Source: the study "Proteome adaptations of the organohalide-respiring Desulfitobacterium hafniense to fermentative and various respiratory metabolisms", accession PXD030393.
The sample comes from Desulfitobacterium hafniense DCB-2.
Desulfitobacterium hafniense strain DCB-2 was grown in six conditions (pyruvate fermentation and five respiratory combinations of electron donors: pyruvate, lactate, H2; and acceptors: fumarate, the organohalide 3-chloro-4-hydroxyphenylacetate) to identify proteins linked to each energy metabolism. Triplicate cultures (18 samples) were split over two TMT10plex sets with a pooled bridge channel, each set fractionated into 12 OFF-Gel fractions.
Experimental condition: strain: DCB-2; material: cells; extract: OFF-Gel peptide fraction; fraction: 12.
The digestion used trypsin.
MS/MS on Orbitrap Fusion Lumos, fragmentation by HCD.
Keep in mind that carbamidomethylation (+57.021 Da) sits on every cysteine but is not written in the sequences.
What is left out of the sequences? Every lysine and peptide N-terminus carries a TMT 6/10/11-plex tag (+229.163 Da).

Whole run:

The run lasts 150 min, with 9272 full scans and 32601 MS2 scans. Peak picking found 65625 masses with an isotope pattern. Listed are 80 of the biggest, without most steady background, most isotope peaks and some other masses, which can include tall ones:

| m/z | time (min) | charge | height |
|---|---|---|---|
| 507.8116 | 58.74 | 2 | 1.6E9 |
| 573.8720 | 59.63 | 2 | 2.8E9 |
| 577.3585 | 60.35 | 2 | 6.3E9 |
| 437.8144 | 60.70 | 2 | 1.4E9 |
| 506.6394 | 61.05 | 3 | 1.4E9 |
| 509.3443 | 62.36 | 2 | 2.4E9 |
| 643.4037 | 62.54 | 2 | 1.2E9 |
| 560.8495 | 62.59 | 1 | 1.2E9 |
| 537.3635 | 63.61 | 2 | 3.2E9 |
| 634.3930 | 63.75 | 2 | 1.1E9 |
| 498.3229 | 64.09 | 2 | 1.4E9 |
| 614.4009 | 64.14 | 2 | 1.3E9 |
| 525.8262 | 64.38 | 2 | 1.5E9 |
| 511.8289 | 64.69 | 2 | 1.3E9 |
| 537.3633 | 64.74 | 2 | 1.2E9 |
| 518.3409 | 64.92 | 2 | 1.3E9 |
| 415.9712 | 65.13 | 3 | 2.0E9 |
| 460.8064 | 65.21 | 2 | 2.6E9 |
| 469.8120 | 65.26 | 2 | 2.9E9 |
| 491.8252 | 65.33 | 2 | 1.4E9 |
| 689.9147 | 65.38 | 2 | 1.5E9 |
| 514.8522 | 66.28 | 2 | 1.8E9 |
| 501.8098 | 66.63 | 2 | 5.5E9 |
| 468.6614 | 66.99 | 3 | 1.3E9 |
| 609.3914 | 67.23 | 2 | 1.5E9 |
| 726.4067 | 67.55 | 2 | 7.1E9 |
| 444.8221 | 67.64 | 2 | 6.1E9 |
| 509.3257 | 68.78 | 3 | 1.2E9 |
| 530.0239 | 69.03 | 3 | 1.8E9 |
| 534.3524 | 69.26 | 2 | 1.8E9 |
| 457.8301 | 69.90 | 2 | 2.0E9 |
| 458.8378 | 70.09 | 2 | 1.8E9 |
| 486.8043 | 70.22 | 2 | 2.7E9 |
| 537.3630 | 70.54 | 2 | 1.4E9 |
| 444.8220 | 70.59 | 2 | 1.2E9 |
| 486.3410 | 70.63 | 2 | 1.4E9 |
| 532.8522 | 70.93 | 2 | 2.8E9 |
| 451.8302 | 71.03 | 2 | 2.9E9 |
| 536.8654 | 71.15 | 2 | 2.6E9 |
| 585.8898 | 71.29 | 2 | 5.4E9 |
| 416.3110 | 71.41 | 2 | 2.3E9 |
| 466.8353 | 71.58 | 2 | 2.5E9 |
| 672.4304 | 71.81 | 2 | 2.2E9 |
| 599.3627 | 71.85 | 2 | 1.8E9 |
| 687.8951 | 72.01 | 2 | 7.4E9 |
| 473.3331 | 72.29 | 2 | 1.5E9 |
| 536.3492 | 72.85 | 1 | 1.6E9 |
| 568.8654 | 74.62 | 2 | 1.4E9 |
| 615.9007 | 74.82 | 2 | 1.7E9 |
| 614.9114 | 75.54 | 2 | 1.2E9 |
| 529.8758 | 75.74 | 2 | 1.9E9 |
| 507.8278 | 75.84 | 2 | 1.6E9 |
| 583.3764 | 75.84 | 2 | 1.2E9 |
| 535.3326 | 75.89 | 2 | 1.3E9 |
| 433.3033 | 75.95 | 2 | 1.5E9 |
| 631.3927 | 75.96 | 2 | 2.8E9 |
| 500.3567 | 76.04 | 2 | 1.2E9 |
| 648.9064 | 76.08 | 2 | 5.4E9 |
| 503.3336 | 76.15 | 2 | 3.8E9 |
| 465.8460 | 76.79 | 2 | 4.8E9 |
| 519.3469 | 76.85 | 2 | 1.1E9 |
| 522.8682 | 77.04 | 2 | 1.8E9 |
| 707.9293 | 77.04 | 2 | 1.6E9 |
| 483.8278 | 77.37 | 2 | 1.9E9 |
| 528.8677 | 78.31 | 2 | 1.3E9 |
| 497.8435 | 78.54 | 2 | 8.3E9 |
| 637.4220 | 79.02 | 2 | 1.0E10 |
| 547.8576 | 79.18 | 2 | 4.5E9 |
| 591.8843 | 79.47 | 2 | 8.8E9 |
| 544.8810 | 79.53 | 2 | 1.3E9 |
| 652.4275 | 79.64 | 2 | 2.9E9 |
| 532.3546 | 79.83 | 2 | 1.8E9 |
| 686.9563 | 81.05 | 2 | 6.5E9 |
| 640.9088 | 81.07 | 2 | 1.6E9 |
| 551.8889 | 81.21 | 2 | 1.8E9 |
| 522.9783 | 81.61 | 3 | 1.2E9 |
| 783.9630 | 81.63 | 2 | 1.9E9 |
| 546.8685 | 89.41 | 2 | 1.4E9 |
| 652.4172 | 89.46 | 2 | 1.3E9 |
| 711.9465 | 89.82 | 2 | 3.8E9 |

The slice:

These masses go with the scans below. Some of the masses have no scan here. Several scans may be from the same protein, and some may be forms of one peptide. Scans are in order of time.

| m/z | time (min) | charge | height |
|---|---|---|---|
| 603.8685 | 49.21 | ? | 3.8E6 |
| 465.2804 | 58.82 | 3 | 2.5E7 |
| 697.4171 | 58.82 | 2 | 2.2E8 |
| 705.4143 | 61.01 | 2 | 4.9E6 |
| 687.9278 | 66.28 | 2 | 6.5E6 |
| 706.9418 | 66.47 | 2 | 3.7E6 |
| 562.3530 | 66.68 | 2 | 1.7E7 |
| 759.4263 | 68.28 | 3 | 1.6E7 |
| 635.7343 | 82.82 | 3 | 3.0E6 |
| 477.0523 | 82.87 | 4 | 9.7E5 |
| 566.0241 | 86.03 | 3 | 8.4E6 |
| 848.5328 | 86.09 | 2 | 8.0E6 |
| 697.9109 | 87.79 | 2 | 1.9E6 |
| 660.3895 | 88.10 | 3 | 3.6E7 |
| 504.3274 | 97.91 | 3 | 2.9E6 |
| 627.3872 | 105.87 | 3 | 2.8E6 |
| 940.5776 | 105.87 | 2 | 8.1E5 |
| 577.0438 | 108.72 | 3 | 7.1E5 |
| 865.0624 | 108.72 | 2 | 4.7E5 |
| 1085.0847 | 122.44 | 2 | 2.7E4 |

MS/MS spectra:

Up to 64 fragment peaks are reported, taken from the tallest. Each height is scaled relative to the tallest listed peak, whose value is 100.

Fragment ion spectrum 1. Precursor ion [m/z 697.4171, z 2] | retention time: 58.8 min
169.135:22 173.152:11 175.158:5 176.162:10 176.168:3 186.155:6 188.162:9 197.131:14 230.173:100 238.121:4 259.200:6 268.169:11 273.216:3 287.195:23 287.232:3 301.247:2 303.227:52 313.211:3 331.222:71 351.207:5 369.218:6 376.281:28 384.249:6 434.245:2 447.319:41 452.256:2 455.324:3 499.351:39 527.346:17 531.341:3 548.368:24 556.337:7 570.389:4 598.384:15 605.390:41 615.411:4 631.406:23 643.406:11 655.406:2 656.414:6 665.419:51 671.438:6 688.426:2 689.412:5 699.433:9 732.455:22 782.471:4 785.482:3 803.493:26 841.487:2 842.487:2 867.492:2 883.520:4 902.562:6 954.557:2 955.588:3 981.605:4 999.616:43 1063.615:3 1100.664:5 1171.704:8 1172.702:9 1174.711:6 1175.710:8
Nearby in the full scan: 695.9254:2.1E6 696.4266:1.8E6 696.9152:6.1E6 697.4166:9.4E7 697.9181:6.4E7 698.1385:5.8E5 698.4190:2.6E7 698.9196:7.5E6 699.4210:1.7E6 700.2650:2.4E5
Top candidate: TPVATM[+15.9949]TAK
P(correct): 99%
Peak identities:
tag ion 230.173
b1 331.222
a1 303.227
p-CH4SO++ 665.419
y8-CH4SO 999.616
y2 447.319
a3 499.351
y1 376.281
y6-CH4SO 803.493
y3 548.368
y4-CH4SO 631.406
y5-CH4SO 732.455
b3 527.346
b4 598.384
int PVA 268.169
b5 699.433
a5 671.438
y7-CH4SO 902.562
int PVAT 369.218
a4 570.389
b6-CH4SO 782.471
b7-CH4SO 883.520
y3-NH3 531.341
y8 1063.615
b8-CH4SO 954.557
y6++ 434.245
y6 867.492

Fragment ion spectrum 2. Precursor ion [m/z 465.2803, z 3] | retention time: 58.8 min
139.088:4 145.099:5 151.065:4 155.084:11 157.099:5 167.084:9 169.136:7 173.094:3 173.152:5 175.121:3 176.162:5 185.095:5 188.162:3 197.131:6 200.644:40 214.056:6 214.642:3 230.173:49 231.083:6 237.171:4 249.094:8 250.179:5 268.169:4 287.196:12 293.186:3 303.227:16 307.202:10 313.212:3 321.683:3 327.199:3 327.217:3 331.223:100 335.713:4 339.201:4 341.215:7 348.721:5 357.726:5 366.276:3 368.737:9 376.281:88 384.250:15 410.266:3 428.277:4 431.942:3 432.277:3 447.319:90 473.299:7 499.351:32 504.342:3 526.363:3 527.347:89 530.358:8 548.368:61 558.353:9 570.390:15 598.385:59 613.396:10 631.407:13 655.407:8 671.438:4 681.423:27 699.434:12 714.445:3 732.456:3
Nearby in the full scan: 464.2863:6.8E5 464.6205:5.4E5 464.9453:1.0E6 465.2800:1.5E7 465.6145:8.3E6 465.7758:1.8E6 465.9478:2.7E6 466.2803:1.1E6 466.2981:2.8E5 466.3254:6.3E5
Same neutral mass as scan 1, at another charge and at about the same time. Shared peaks include scan 1's b1, b3, b4, b5, y1, y2 and y3.
Top candidate: TPVATM[+15.9949]TAK
P(correct): 99%
Peak identities:
b1 331.223
y2 447.319
b3 527.347
y1 376.281
y3 548.368
b4 598.385
tag ion 230.173
a3 499.351
b5-H2O 681.423
a1 303.227
a4 570.390
y4-CH4SO 631.407
b5 699.434
int AT-H2O 155.084
y3-H2O 530.358
int TM[+15.9949] 249.094
int PV-CO 169.136
int TM[+15.9949]-H2O 231.083
int PV 197.131
int AT-CO 145.099
int PVA 268.169
b2 428.277
y4-H2O++ 339.201
a5 671.438
int AT 173.094
y5-CH4SO 732.456
b2-H2O 410.266

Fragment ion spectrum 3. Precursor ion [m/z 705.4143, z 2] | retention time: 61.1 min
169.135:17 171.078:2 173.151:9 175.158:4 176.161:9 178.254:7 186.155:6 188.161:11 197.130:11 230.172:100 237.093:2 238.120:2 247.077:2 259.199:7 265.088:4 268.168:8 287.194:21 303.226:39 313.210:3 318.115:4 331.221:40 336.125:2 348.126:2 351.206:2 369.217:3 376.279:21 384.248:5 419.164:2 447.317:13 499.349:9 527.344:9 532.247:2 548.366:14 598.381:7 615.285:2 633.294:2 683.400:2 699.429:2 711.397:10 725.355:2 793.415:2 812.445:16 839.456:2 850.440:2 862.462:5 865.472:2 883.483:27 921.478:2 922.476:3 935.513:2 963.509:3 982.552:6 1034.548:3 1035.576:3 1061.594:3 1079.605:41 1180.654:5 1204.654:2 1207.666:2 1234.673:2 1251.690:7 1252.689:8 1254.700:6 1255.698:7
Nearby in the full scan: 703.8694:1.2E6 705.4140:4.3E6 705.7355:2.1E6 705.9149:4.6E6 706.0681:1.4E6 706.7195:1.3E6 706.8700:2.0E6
Relative to scan 1, this peptide measures about 15.99 Da heavier. Shared peaks include scan 1's b1, b3, b4, b5, y1, y2 and y3. Moved by the same mass: that scan's y6 to 883.483, y8 to 1079.605.
Top candidate: TPVATM[+31.9898]TAK
P(correct): 90%
Peak identities:
tag ion 230.172
y8 1079.605
b1 331.221
a1 303.226
y6 883.483
y1 376.279
int PV-CO 169.135
y5 812.445
y3 548.366
y2 447.317
int PV 197.130
y4 711.397
a3 499.349
b3 527.344
int PVA 268.168
b4 598.381
y7 982.552
b6 862.462
int ATM[+31.9898]-H2O 318.115
int TM[+31.9898] 265.088
y8-H2O 1061.594
b7 963.509
int PVAT 369.217
b8 1034.548
b5 699.429
y6-H2O 865.472
int TM[+31.9898]-H2O 247.077
int ATM[+31.9898] 336.125
int TM[+31.9898]-CO 237.093
int PVATM[+31.9898]T 633.294
int PVATM[+31.9898] 532.247
a7 935.513

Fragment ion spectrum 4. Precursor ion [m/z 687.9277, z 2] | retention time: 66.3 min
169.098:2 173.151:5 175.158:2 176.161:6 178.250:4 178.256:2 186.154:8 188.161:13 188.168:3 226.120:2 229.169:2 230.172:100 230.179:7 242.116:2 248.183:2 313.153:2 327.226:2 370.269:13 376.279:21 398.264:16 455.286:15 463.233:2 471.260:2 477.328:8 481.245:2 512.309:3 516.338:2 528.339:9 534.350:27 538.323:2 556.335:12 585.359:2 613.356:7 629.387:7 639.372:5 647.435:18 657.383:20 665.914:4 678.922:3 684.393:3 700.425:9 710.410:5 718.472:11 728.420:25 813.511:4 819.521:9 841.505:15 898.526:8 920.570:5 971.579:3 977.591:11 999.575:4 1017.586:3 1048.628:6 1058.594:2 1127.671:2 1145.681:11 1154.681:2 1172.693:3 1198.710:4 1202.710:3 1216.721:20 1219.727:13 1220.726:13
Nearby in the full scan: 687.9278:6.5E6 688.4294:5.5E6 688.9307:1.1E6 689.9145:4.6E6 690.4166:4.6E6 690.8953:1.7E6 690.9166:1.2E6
Top candidate: PAGTTALGTK
P(correct): 99%
Peak identities:
tag ion 230.172
y3 534.350
b6 728.420
y1 376.279
b5 657.383
y4 647.435
b2 398.264
b7 841.505
b3 455.286
a2 370.269
b4 556.335
y5 718.472
y8 977.591
y6 819.521
a6 700.425
a4 528.339
b8 898.526
y2 477.328
a5 629.387
y9 1048.628
b5-H2O 639.372
b6-H2O 710.410
y7 920.570
a7 813.511
b9 999.575
a9 971.579
p-H2O++ 678.922
b4-H2O 538.323
b1 327.226
y3-H2O 516.338

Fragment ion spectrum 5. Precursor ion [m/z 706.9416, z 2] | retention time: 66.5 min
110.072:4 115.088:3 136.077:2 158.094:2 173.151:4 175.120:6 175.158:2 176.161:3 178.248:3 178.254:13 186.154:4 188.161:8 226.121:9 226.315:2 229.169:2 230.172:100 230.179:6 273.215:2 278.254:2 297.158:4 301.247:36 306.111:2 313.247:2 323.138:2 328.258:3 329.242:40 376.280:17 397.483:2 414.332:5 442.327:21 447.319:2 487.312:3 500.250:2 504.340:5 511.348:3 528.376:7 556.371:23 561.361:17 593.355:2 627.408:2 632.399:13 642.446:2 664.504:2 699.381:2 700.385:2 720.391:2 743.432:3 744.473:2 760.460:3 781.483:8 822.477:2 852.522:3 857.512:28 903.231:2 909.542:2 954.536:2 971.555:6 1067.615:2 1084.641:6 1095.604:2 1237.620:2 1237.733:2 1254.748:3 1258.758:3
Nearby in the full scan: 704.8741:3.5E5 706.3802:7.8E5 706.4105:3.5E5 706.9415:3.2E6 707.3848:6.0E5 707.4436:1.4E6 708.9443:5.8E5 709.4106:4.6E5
Top candidate: VLNPQAGQK
P(correct): 99%
Peak identities:
tag ion 230.172
b1 329.242
a1 301.247
y6 857.512
b3 556.371
b2 442.327
y3 561.361
y1 376.280
y4 632.399
int PQ 226.121
b5 781.483
a3 528.376
y8 1084.641
y7 971.555
a2 414.332
y2 504.340
int PQA 297.158
y5-NH3 743.432
y5 760.460
y2-NH3 487.312
b6 852.522
b7 909.542
y8-NH3 1067.615
y7-NH3 954.536

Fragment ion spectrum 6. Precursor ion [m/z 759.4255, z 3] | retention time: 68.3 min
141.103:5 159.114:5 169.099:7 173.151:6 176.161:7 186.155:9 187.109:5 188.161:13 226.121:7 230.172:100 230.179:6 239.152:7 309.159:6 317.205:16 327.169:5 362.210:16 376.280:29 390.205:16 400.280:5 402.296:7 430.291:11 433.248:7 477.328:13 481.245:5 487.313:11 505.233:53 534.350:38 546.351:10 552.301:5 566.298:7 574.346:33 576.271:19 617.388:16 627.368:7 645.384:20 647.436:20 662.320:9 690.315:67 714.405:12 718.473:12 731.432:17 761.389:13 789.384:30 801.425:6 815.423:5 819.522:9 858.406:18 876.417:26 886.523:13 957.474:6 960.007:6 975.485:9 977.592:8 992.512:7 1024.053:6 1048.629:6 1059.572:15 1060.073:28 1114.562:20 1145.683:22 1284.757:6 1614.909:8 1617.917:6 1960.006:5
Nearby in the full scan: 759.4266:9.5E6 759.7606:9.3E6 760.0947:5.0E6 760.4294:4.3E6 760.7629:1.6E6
Relative to scan 4, this peptide measures about 901.41 Da heavier. Shared peaks include scan 4's y1, y2, y3, y4, y5, y6, y8 and y9.
Top candidate: CDANVSVRPAGTTALGTK
P(correct): 99%
Peak identities:
tag ion 230.172
b4 690.315
b2 505.233
y3 534.350
b5 789.384
y1 376.280
b6 876.417
y10 1145.683
b8-NH3 1114.562
y4 647.436
b3 576.271
b6-H2O 858.406
a1 362.210
b1 390.205
a5 761.389
y2 477.328
y16++ 886.523
y5 718.473
b7 975.485
a4 662.320
y6 819.522
y8 977.592
int PA 169.099
b8++ 566.298
int PAG 226.121
y11-NH3 1284.757
b7-H2O 957.474
y9 1048.629
int VS-CO 159.114
int VS 187.109
int PA-CO 141.103
b14++ 815.423
int PAGT 327.169

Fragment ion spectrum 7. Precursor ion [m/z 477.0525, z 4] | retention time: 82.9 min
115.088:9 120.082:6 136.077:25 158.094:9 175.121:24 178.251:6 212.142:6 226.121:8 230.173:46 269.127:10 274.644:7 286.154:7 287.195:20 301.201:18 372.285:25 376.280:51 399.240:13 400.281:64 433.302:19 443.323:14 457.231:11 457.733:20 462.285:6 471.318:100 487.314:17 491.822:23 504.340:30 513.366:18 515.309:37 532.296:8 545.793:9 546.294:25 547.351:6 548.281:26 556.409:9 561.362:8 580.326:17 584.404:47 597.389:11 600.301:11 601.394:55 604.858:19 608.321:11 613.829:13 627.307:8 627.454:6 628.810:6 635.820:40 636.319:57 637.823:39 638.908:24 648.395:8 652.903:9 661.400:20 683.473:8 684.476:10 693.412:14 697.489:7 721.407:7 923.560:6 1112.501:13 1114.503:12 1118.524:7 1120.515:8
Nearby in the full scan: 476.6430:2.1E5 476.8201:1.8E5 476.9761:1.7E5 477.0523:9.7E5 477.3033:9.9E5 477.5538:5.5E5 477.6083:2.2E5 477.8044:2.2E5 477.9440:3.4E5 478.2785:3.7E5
Top candidate: GIALLERPPQPQK
P(correct): 99%
Peak identities:
b3 471.318
b2 400.281
y3 601.394
y1 376.280
b4 584.404
tag ion 230.173
y2 504.340
a2 372.285
b7++ 491.822
b1 287.195
y9++ 661.400
y8++ 604.858
y3++ 301.201
y2-NH3 487.314
a3 443.323
int LER 399.240
a4 556.409
b10++ 652.903
int PQ 226.121
int ER 286.154
b5 697.489
y6 923.560
y6++ 462.285

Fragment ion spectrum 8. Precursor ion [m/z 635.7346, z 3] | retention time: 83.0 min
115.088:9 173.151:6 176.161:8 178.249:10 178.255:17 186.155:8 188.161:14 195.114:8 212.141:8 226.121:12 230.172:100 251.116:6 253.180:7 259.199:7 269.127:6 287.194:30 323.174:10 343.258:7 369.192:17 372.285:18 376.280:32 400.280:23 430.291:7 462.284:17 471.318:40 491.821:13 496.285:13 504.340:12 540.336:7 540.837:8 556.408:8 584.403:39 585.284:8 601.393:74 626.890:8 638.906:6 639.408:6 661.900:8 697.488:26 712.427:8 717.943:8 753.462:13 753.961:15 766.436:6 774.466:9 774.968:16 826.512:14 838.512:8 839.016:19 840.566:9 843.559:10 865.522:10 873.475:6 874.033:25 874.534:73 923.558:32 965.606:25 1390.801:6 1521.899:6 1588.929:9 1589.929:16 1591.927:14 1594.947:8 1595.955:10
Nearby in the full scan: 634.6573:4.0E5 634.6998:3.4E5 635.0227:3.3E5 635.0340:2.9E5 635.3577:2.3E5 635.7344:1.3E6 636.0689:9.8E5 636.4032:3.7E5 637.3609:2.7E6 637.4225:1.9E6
The same neutral mass as scan 7, in a different charge state and at about the same time. Recurring here: that scan's b4, b5, b7++, y1, y2, y3, y6 and y6++.
Top candidate: GIALLERPPQPQK
P(correct): 99%
Peak identities:
tag ion 230.172
y3 601.393
b3 471.318
b4 584.403
y1 376.280
y6 923.558
b1 287.194
b5 697.488
b7-NH3 965.606
b2 400.280
a2 372.285
y6++ 462.284
y11++ M+1 753.961
y5 826.512
b7++ 491.821
y11++ 753.462
int PQ 226.121
y2 504.340
int PPQ 323.174
y7++ M+1 540.837
y4-NH3 712.427
y10++ 717.943
a4 556.408
int PP 195.114
a1 259.199
y7++ 540.336

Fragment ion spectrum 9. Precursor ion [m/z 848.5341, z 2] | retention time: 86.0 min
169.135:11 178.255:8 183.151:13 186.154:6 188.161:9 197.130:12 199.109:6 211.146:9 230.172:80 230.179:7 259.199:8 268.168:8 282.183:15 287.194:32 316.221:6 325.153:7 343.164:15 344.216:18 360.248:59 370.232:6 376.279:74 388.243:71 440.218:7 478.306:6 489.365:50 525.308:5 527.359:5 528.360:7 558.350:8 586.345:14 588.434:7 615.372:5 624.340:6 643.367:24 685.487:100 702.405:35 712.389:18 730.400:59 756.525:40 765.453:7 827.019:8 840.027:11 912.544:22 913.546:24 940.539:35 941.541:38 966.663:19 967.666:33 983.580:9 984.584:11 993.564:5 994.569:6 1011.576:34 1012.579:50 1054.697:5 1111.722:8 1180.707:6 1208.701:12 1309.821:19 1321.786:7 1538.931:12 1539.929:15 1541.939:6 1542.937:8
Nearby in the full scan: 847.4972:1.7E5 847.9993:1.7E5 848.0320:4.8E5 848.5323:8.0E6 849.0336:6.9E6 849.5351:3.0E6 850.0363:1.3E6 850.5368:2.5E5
Top candidate: GTPTGSPIAPVIK
P(correct): 99%
Peak identities:
y4 685.487
tag ion 230.172
y1 376.279
b2 388.243
b6 730.400
a2 360.248
y2 489.365
y5 756.525
b8 M+1 941.541
b8 940.539
a6 702.405
b9 1011.576
b1 287.194
b5 643.367
a8 M+1 913.546
a8 912.544
y7 966.663
b6-H2O 712.389
int PTGS 343.164
int PIA 282.183
b4 586.345
int PI-CO 183.151
int PV 197.130
int PV-CO 169.135
a9 M+1 984.584
a9 983.580
int PI 211.146
a4 558.350
a1 259.199
int APV 268.168
int PTGSP 440.218
y3 588.434
b9-H2O M+1 994.569
int PIAPV 478.306
b2-H2O 370.232
int TP 199.109
a5 615.372
b9-H2O 993.564

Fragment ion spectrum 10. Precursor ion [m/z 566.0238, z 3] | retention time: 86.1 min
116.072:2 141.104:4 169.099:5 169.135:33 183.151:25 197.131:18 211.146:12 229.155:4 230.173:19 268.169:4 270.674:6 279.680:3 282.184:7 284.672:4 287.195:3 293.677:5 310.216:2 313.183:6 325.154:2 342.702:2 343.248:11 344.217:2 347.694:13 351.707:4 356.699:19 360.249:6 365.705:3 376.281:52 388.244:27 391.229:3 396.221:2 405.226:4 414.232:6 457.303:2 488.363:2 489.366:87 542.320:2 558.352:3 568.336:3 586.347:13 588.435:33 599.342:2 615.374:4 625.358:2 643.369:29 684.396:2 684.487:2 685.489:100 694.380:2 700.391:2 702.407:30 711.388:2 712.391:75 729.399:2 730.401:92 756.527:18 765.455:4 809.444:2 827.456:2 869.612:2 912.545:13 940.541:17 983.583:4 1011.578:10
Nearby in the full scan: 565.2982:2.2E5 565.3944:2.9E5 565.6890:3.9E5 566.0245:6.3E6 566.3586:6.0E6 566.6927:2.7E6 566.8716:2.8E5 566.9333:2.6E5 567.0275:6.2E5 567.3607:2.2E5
Same neutral mass as scan 9, at another charge and at about the same time. The peaks in common include that scan's b6, b8, b9, y1, y2, y3, y4 and y5.
Top candidate: GTPTGSPIAPVIK
P(correct): 99%
Peak identities:
y4 685.489
b6 730.401
y2 489.366
b6-H2O 712.391
y1 376.281
int PV-CO 169.135
y3 588.435
a6 702.407
b5 643.369
b2 388.244
int PI-CO 183.151
tag ion 230.173
int PV 197.131
y5 756.527
b8 940.541
a8 912.545
b4 586.347
int PI 211.146
y4++ 343.248
b9 1011.578
int PIA 282.184
a2 360.249
int AP 169.099
a5 615.374
int AP-CO 141.104
int APV 268.169
a9 983.583
b1 287.195
b4-H2O 568.336
a4 558.352
b7 827.456
b5-H2O 625.358
b7-H2O 809.444
y6 869.612
a3 457.303
int PVI 310.216

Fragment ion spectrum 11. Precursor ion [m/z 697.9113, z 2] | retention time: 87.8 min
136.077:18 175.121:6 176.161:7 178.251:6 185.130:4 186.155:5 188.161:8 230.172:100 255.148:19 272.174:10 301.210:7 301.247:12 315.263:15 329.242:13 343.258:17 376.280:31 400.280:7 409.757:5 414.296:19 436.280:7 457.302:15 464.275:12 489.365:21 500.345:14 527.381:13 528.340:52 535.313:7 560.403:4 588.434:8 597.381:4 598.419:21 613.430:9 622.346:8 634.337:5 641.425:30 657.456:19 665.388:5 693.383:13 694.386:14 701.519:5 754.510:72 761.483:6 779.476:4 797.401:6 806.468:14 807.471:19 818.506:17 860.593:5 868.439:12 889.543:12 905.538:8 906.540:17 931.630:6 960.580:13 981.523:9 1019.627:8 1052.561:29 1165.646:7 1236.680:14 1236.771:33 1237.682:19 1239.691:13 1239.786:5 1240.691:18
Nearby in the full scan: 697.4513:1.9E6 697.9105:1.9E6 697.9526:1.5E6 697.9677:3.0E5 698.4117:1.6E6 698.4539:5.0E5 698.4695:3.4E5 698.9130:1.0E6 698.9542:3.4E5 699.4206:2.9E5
Top candidate: IALAYGAAYPR
P(correct): 99%
Peak identities:
tag ion 230.172
y10 1052.561
b4 598.419
b2 414.296
y2-NH3 255.148
imm(Y) 136.077
b6 818.506
b1 343.258
a1 315.263
b8 960.580
b3 527.381
b7 889.543
y8 868.439
y2 272.174
y9 981.523
y1 175.121
y7 797.401
b5 761.483
y6 634.337
Apparently also in the isolation window: VAGAIPPALK [z=2] - y1 376.280, b2 400.280, b3 457.302, y2 489.365, b4 528.340, y3 560.403, b5 641.425, y4 657.456, y5 754.510

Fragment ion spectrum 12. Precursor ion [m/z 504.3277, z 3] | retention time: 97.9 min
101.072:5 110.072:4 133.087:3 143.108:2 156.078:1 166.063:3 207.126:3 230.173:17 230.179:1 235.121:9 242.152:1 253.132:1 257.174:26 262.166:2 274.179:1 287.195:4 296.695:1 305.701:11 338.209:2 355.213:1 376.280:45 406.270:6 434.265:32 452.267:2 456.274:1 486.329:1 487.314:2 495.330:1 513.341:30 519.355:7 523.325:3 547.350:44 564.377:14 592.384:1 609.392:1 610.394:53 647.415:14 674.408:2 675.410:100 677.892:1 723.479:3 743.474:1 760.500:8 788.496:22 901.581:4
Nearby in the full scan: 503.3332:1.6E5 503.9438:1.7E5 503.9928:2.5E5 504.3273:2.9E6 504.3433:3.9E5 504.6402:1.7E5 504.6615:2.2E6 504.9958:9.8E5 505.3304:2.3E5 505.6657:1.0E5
Top candidate: GFLQILPHK
P(correct): 99%
Peak identities:
b4 675.410
y3 610.394
y1 376.280
b3 547.350
b2 434.265
y2 513.341
y2++ 257.174
b5 788.496
tag ion 230.173
a4 647.415
y3++ 305.701
int PH 235.121
a5 760.500
a3 519.355
a2 406.270
imm(Q) 101.072
imm(H) 110.072
b6 901.581
b1 287.195
y4 723.479
int PH-CO 207.126
y2-H2O 495.330
y3-H2O 592.384
int LQ 242.152

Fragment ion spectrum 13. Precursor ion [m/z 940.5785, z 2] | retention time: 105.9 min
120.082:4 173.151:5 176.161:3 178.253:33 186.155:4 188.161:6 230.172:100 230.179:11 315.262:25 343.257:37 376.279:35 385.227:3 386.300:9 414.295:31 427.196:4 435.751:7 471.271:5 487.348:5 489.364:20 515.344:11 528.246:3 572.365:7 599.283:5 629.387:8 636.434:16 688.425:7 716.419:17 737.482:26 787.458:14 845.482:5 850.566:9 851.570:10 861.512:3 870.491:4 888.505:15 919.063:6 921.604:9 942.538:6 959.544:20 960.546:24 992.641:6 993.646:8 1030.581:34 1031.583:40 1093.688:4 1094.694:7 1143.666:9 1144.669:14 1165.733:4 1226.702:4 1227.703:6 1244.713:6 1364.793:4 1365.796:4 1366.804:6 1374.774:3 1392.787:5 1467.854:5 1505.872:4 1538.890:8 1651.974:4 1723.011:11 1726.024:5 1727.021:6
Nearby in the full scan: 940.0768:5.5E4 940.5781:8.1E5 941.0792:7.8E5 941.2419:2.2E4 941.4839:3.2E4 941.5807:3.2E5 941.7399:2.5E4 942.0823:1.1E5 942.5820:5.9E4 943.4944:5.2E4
Top candidate: LATGGSATAAITFLK
P(correct): 99%
Peak identities:
tag ion 230.172
b10 M+1 1031.583
b1 343.257
y1 376.279
b10 1030.581
b2 414.295
y4 737.482
a1 315.262
b9 M+1 960.546
b9 959.544
y2 489.364
b6 716.419
y3 636.434
b8 888.505
b7 787.458
b3 515.344
b11 1143.666
y6 921.604
a2 386.300
y5 850.566
b5 629.387
a6 688.425
b4 572.365
b12 1244.713
y12 M+1 1366.804
y7 992.641
a3 487.348
y12 1365.796
y8 1093.688
b12-H2O 1226.702
b8-H2O 870.491
imm(F) 120.082

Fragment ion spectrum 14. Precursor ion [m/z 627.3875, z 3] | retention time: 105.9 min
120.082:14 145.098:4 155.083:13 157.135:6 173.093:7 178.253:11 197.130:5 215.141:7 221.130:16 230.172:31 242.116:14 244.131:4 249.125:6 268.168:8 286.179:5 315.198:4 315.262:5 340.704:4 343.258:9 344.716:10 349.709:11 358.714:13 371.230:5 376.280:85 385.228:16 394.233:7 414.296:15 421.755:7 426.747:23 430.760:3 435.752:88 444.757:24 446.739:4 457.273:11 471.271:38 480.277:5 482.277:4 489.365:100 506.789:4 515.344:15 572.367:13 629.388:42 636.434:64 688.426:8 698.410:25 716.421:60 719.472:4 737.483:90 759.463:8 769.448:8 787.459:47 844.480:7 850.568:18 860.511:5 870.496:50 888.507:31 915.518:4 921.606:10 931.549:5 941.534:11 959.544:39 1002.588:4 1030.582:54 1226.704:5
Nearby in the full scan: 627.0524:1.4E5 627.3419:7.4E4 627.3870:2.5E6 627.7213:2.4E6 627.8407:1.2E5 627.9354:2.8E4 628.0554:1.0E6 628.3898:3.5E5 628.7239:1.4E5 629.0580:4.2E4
Same neutral mass as scan 13, at another charge and at about the same time. Shared peaks include that scan's b9, b10, y1, y2, y3, y4, y5 and y6.
Top candidate: LATGGSATAAITFLK
P(correct): 99%
Peak identities:
y2 489.365
y4 737.483
y1 376.280
y3 636.434
b6 716.421
b10 1030.582
b8-H2O 870.496
b7 787.459
b5 629.388
b9 959.544
b8 888.507
tag ion 230.172
b6-H2O 698.410
y5 850.568
int TF-CO 221.130
b3 515.344
b2 414.296
imm(F) 120.082
b4 572.367
int AT-H2O 155.083
b9-H2O 941.534
y6 921.606
b1 343.258
int AIT-H2O 268.168
y14++ 769.448
a6 688.426
a7 759.463
int AT 173.093
int IT 215.141
int TF 249.125
int IT-H2O 197.130
a8 860.511
int AIT 286.179
a1 315.262
a9 931.549
b12-H2O 1226.704
a10 1002.588
int ATA 244.131
y4-H2O 719.472
int AT-CO 145.098

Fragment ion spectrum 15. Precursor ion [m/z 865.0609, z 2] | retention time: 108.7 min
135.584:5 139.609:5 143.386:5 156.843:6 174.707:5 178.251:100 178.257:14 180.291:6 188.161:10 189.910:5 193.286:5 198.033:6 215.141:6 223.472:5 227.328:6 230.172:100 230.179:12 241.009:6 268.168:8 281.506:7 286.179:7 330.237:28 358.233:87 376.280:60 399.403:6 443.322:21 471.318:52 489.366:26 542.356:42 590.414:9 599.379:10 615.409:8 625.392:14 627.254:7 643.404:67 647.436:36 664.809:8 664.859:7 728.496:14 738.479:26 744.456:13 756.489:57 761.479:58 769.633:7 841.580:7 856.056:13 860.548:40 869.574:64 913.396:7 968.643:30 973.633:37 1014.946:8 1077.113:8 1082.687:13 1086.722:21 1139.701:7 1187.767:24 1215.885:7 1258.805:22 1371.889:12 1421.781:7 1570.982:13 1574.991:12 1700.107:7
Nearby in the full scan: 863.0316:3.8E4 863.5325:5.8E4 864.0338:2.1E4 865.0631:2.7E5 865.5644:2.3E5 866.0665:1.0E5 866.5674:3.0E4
Top candidate: QLATLLVNGTLK
P(correct): 99%
Peak identities:
tag ion 230.172
b1 358.233
b4 643.404
b6 869.574
y1 376.280
y5 761.479
b5 756.489
b2 471.318
b3 542.356
y6 860.548
y7 973.633
y4 647.436
b7 968.643
a1 330.237
b5-H2O 738.479
y2 489.366
y9 1187.767
y10 1258.805
a2 443.322
y8 1086.722
a5 728.496
b4-H2O 625.392
b8 1082.687
p-H2O++ 856.056
y5-NH3 744.456
y11 1371.889
y3 590.414
int LAT-H2O 268.168
a4 615.409
b9 1139.701
a6 841.580
int LAT 286.179
int TL 215.141

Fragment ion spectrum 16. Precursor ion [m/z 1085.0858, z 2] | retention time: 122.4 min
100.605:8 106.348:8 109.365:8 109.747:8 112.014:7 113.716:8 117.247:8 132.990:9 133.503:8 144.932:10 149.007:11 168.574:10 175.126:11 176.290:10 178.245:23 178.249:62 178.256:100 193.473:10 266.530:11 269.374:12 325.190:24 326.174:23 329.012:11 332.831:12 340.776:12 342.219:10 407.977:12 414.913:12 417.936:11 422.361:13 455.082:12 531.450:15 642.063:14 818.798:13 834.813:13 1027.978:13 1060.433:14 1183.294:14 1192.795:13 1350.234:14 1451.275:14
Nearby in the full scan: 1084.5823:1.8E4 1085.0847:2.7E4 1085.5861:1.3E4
Top candidate: no confident match

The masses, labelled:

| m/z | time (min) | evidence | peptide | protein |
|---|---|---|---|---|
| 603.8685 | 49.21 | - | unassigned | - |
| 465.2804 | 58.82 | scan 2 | TPVATM[+15.9949]TAK | upp |
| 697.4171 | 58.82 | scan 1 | TPVATM[+15.9949]TAK | upp |
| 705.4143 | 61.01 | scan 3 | TPVATM[+31.9898]TAK | upp |
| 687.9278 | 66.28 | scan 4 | PAGTTALGTK | gatB |
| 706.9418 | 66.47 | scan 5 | VLNPQAGQK | 16S rRNA (cytosine(967)-C(5))-methyltransferase (B8FS79) |
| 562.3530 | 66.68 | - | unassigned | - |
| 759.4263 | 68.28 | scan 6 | CDANVSVRPAGTTALGTK | gatB |
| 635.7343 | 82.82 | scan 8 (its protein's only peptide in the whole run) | GIALLERPPQPQK | CRISPR-associated exonuclease Cas4 (B8FSF9) (rests on one peptide) |
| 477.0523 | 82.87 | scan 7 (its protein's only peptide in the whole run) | GIALLERPPQPQK | CRISPR-associated exonuclease Cas4 (B8FSF9) (rests on one peptide) |
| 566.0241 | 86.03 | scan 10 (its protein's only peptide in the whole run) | GTPTGSPIAPVIK | Altronate dehydratase (B8G2E3) (rests on one peptide) |
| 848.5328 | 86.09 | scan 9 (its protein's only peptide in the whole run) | GTPTGSPIAPVIK | Altronate dehydratase (B8G2E3) (rests on one peptide) |
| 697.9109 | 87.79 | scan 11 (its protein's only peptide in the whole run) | IALAYGAAYPR | menH (rests on one peptide) |
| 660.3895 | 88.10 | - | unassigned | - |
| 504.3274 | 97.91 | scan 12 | GFLQILPHK | 16S rRNA (cytosine(967)-C(5))-methyltransferase (B8FS79) |
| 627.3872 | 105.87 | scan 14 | LATGGSATAAITFLK | upp |
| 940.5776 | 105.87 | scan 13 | LATGGSATAAITFLK | upp |
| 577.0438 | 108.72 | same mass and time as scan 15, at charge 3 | QLATLLVNGTLK | 16S rRNA (cytosine(967)-C(5))-methyltransferase (B8FS79) |
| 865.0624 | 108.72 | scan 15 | QLATLLVNGTLK | 16S rRNA (cytosine(967)-C(5))-methyltransferase (B8FS79) |
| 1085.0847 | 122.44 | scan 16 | unassigned | - |

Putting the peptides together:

- Scans 1, 2, 3, 13 and 14: 2 peptides of Uracil phosphoribosyltransferase (upp, B8FZ68). These scans cover residues 57-65 and 134-148 of its 209 residues.
- Scans 4 and 6: 2 peptides of Aspartyl/glutamyl-tRNA(Asn/Gln) amidotransferase subunit B (gatB, B8FXM2). These scans cover residues 198-215 of its 481 residues.
- Scans 5, 12 and 15: 3 peptides of 16S rRNA (cytosine(967)-C(5))-methyltransferase (Dhaf_3851, B8FS79). These scans cover residues 42-53, 248-256 and 429-437 of its 453 residues.